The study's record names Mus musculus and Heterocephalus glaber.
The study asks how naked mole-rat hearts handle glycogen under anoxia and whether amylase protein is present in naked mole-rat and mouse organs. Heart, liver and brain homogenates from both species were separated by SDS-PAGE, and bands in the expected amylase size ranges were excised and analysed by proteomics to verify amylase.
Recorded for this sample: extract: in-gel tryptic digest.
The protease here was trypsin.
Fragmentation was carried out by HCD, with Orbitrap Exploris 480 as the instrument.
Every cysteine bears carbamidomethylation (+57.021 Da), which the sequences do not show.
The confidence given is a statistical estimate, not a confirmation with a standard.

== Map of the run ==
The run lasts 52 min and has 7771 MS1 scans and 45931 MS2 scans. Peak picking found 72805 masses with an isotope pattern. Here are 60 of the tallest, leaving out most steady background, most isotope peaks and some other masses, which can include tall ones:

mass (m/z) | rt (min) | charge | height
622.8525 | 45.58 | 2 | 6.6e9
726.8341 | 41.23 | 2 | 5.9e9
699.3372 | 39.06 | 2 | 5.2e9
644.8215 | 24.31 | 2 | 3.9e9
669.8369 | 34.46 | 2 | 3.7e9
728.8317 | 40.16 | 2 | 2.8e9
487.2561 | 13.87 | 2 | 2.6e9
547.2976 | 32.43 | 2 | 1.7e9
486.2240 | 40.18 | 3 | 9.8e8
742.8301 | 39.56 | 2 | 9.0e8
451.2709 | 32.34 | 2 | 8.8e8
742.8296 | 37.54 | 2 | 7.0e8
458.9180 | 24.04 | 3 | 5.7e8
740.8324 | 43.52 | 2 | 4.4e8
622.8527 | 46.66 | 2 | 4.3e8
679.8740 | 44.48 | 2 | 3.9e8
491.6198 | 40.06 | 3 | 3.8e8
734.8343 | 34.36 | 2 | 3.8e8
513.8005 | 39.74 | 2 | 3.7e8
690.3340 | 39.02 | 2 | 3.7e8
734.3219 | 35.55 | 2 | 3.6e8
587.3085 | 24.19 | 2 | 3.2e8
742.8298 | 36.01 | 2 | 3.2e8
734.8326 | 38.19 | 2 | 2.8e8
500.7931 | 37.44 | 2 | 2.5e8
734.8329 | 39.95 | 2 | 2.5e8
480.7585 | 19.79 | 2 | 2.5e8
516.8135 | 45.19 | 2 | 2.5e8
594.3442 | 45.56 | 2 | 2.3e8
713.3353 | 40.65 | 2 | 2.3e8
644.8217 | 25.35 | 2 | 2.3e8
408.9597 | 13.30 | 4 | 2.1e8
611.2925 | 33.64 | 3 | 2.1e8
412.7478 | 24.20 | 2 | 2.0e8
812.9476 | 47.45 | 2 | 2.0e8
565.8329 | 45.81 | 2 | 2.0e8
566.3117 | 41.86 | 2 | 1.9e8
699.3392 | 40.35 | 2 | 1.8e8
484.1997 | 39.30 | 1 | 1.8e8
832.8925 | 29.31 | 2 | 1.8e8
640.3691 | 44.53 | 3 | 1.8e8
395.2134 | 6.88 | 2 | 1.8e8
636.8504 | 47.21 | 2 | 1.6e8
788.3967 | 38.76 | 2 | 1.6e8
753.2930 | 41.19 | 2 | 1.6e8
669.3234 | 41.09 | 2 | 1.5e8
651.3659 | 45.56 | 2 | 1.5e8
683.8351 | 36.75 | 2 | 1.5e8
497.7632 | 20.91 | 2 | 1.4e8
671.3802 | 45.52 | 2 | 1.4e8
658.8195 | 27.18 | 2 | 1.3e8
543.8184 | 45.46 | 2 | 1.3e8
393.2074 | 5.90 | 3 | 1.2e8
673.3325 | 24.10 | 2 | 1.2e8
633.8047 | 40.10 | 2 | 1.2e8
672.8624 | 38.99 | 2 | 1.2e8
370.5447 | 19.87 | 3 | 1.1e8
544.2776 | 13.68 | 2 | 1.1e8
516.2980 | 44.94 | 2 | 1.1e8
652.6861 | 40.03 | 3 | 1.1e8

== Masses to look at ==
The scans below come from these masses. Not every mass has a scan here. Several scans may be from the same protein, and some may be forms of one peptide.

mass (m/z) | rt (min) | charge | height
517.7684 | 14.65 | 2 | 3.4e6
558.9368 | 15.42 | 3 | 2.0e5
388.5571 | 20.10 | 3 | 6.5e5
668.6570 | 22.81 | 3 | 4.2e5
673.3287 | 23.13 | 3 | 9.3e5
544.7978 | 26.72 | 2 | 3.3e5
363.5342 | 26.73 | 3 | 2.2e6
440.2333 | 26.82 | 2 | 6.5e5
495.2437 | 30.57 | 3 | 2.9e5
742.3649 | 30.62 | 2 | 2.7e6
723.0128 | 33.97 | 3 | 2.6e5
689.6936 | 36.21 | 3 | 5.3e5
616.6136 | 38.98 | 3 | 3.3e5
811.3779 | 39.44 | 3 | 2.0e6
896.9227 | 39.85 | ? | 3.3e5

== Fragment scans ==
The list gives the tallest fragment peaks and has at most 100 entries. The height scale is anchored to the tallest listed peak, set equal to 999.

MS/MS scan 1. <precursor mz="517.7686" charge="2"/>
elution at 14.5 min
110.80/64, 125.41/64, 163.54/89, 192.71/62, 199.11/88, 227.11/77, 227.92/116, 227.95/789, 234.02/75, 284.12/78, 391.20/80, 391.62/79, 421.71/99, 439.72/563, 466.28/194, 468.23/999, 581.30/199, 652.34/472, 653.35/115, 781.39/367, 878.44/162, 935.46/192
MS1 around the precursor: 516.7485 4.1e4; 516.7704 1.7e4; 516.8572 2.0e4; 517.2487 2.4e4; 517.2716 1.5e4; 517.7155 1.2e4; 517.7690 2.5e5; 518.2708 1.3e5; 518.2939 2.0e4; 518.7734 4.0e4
ID: VGPEADKYR (confidence 0.99)
Source protein: Fibrinogen gamma chain (FGG, A0A0P6JI22, Heterocephalus glaber)
Peaks accounted for:
y8^2+ 468.23
y7^2+ 439.72
y5 652.34
y6 781.39
y4 581.30
y3 466.28
y8 935.46
y7 878.44
b8-H2O^2+ 421.71
y6^2+ 391.20
internal GPE 284.12

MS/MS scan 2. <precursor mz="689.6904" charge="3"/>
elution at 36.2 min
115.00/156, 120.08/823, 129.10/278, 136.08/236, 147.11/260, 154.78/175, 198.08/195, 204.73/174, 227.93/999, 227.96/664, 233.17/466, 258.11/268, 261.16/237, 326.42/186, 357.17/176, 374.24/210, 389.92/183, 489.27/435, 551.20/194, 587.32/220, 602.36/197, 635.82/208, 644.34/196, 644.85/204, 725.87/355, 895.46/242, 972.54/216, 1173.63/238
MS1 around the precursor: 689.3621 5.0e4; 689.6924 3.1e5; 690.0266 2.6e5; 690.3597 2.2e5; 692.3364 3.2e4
ID: FLQEVYNSNNQKIN(+0.98)NLK (confidence 0.85); FLQEVYNSNNQKINN(+0.98)LK (confidence 0.10)
Too few site-determining ions to place the modification firmly.
Source protein: Fibrinogen gamma chain (FGG, A0A0P6JI22, Heterocephalus glaber)
Fragments explained for the first candidate:
immonium F 120.08
a2 233.17
y4 489.27
y12^2+ 725.87
y1-H2O 129.10
internal QE 258.11
y1 147.11
y10 1173.63
b2 261.16
immonium Y 136.08
y10^2+ 587.32
y8 972.54
y3 374.24
y11-NH3^2+ 635.82
y11^2+ M+1 644.85
y5 602.36
y11^2+ 644.34

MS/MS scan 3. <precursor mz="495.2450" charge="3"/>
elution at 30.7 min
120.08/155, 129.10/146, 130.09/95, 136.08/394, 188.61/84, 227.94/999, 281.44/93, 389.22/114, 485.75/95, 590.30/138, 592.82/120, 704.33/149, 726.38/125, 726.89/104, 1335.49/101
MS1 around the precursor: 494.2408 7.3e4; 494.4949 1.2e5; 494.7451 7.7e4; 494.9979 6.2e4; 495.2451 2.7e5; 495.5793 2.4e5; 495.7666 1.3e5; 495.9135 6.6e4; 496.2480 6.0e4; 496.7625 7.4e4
ID: FLQEVYNSNNQK (confidence 0.90)
Source protein: Fibrinogen gamma chain (FGG, A0A0P6JI22, Heterocephalus glaber)
Peaks accounted for:
immonium Y 136.08
immonium F 120.08
y6 704.33
y1-H2O 129.10
y5 590.30
b3 389.22
y1-NH3 130.09

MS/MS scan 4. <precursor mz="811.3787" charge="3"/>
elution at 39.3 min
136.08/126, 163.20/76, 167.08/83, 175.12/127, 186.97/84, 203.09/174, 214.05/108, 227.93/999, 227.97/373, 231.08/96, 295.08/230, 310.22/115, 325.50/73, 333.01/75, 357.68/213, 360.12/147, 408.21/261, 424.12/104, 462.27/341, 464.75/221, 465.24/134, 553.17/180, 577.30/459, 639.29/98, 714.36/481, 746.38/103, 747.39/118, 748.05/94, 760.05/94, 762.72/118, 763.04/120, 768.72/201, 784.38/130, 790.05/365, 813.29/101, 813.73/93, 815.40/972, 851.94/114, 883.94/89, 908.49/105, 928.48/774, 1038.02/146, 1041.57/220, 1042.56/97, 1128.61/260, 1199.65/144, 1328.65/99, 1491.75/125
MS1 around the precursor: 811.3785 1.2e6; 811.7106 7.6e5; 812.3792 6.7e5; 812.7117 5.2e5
ID: M(+31.99)MEEIM(+15.99)KYEASILTHDSSIR (confidence 0.50); MM(+31.99)EEIM(+15.99)KYEASILTHDSSIR (confidence 0.35)
Too few site-determining ions to place the modification firmly.
Source protein: Fibrinogen gamma chain (FGG, A0A0P6JI22, Heterocephalus glaber)
Fragments explained for the first candidate:
y7 815.40
y8 928.48
y6 714.36
y5 577.30
precursor-CH4SO^3+ 790.05
y4 462.27
y7^2+ 408.21
y10 1128.61
b2 295.08
y8^2+ 464.75
y9 1041.57
y6^2+ 357.68
b4 553.17
y11 1199.65
y1 175.12
immonium Y 136.08
y13 1491.75
y15-CH4SO^2+ 851.94
b3 424.12
y13^2+ 746.38
b6 813.29
y15^2+ 883.94

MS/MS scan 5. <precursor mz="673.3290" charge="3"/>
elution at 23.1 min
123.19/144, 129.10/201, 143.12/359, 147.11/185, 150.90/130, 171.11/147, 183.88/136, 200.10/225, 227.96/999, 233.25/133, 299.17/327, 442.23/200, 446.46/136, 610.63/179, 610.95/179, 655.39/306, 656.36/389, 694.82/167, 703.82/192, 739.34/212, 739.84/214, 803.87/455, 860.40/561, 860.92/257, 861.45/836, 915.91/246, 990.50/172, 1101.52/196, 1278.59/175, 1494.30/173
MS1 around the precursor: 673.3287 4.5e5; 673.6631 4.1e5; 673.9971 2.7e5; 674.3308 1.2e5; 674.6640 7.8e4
ID: VAQLEAQCQEPCKD(+14.02)TVK (confidence 0.45); VAQLEAQCQEPCK(+14.02)DTVK (confidence 0.40)
Too few site-determining ions to place the modification firmly.
Source protein: Fibrinogen gamma chain (FGG, A0A0P6JI22, Heterocephalus glaber)
Fragments explained for the first candidate:
y7 861.45
y14^2+ 860.40
y13^2+ 803.87
a2 143.12
b3 299.17
y15-NH3^2+ 915.91
internal AQ 200.10
y12^2+ M+1 739.84
y12^2+ 739.34
y1-H2O 129.10
internal AQLE 442.23
y9-NH3 1101.52
y11^2+ 703.82
y1 147.11
y10 1278.59
y8 990.50
y11-H2O^2+ 694.82
b2 171.11

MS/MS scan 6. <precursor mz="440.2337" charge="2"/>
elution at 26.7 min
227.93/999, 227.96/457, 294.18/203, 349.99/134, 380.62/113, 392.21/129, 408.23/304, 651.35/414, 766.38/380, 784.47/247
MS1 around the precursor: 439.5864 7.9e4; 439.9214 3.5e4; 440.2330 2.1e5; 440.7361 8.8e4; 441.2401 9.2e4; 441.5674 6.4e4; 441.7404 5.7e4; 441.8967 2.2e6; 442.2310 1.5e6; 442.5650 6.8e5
ID: LDGSVNFK (confidence 0.99)
Source protein: Fibrinogen gamma chain (FGG, A0A0P6JI22, Heterocephalus glaber)
Peaks accounted for:
y6 651.35
y7 766.38
y3 408.23
y2 294.18

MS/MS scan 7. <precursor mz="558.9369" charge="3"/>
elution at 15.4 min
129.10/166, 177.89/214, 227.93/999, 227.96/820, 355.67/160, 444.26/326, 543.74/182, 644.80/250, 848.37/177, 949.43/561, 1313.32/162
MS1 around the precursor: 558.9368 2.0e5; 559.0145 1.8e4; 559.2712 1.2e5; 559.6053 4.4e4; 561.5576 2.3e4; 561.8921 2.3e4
ID: VSTVTTHTSDSDTPAR (confidence 0.90)
Source protein: Clusterin (Clu, E3VX48, Heterocephalus glaber)
Peaks accounted for:
y9 949.43
y4 444.26
y12^2+ 644.80
y10^2+ 543.74
y8 848.37

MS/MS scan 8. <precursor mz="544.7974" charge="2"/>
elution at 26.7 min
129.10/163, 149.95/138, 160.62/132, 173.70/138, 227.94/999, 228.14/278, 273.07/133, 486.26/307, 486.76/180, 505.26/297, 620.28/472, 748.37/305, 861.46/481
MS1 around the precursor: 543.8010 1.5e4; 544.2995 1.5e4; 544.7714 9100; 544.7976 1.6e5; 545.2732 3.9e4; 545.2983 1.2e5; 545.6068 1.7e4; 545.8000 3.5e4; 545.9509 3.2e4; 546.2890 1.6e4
ID: VQLKDWSGR (confidence 0.99)
Source protein: Fibrinogen gamma chain (FGG, A0A0P6JI22, Heterocephalus glaber)
Peaks accounted for:
y7 861.46
y5 620.28
y8-H2O^2+ 486.26
y6 748.37
y4 505.26
b2 228.14
y8-NH3^2+ 486.76

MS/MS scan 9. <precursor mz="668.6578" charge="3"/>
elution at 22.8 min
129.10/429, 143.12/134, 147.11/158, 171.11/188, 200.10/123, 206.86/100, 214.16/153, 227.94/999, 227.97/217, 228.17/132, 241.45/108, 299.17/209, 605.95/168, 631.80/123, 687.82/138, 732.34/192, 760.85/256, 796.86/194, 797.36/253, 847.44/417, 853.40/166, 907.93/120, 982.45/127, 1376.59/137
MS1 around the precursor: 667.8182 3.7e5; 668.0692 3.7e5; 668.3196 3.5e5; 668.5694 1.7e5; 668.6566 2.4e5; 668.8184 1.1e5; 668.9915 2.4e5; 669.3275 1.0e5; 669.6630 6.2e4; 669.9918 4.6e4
ID: VAQLEAQCQEPCKDTVK (confidence 0.90)
Source protein: Fibrinogen gamma chain (FGG, A0A0P6JI22, Heterocephalus glaber)
Peaks accounted for:
y1-H2O 129.10
y7 847.44
y13^2+ M+1 797.36
b3 299.17
y13^2+ 796.86
y12^2+ 732.34
b2 171.11
y14^2+ 853.40
y1 147.11
a2 143.12
y2-H2O 228.17

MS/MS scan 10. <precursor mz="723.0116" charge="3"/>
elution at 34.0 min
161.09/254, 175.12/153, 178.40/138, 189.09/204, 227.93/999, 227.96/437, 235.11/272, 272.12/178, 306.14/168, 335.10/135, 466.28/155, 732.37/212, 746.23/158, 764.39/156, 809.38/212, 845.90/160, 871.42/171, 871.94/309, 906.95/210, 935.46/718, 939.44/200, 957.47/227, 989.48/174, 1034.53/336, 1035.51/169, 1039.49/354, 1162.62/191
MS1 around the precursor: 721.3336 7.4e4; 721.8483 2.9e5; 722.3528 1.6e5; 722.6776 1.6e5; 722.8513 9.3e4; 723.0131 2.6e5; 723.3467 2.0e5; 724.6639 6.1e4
ID: TSTADYAM(+15.99)FKVGPEADKYR as its M+1 isotope (confidence 0.90)
Source protein: Fibrinogen gamma chain (FGG, A0A0P6JI22, Heterocephalus glaber)
Peaks accounted for:
y8 935.46
y9 1034.53
a2 161.09
b2 189.09
y10 1162.62
b3-H2O 272.12
y17^2+ 989.48
y13^2+ 764.39
y3 466.28
y1 175.12

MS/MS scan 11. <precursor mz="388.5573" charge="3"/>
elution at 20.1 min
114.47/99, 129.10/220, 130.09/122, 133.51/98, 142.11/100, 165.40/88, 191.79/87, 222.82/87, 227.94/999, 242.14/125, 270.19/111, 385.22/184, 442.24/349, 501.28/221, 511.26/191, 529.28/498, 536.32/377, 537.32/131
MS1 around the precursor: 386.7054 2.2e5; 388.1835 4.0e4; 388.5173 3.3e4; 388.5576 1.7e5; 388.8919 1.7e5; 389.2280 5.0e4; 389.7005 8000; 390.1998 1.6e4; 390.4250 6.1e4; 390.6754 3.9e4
ID: RLDGSVNFKK (confidence 0.99)
Source protein: Fibrinogen gamma chain (FGG, A0A0P6JI22, Heterocephalus glaber)
Peaks accounted for:
b5 529.28
y4 536.32
b4 442.24
y1-H2O 129.10
b5-H2O 511.26
b3 385.22
y1-NH3 130.09
b2 270.19

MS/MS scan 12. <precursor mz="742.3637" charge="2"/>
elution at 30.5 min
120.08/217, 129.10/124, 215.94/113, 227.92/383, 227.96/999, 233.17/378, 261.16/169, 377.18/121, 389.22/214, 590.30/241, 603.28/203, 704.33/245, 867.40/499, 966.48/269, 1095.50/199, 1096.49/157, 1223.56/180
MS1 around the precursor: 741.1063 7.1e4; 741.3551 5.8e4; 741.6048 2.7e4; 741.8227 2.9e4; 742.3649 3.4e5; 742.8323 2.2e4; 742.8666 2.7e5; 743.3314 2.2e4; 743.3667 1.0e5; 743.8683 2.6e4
Same neutral mass as scan 3, at another charge and at about the same time. Shared peaks include that scan's b3, y5 and y6.
ID: FLQEVYNSNNQK (confidence 0.99)
Source protein: Fibrinogen gamma chain (FGG, A0A0P6JI22, Heterocephalus glaber)
Peaks accounted for:
y7 867.40
a2 233.17
y8 966.48
y6 704.33
y5 590.30
immonium F 120.08
b3 389.22
y10-H2O^2+ 603.28
b9 1095.50
y10 1223.56
b2 261.16
y1-H2O 129.10
internal VYN 377.18

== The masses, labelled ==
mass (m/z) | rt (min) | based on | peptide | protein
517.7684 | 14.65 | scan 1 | VGPEADKYR | FGG
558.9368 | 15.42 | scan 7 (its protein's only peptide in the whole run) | VSTVTTHTSDSDTPAR | Clu (rests on one peptide)
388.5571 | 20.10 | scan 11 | RLDGSVNFKK | FGG
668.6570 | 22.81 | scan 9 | VAQLEAQCQEPCKDTVK | FGG
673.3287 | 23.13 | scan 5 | VAQLEAQCQEPCKD(+14.02)TVK (site uncertain) | FGG
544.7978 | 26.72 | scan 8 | VQLKDWSGR | FGG
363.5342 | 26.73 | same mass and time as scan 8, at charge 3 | VQLKDWSGR | FGG
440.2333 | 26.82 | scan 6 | LDGSVNFK | FGG
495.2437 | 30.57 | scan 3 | FLQEVYNSNNQK | FGG
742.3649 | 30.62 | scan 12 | FLQEVYNSNNQK | FGG
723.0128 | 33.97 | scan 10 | TSTADYAM(+15.99)FKVGPEADKYR as its M+1 isotope | FGG
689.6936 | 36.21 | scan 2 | FLQEVYNSNNQKIN(+0.98)NLK (site uncertain) | FGG
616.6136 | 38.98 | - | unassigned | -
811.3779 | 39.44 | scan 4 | M(+31.99)MEEIM(+15.99)KYEASILTHDSSIR (site uncertain) | FGG
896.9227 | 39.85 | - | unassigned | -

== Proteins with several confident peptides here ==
- Scans 1, 2, 3, 4, 5, 6, 8, 9, 10, 11 and 12: 9 peptides of Fibrinogen gamma chain (FGG, A0A0P6JI22, Heterocephalus glaber). These scans cover residues 115-151, 154-170, 223-232 and 274-301 of its 437 residues.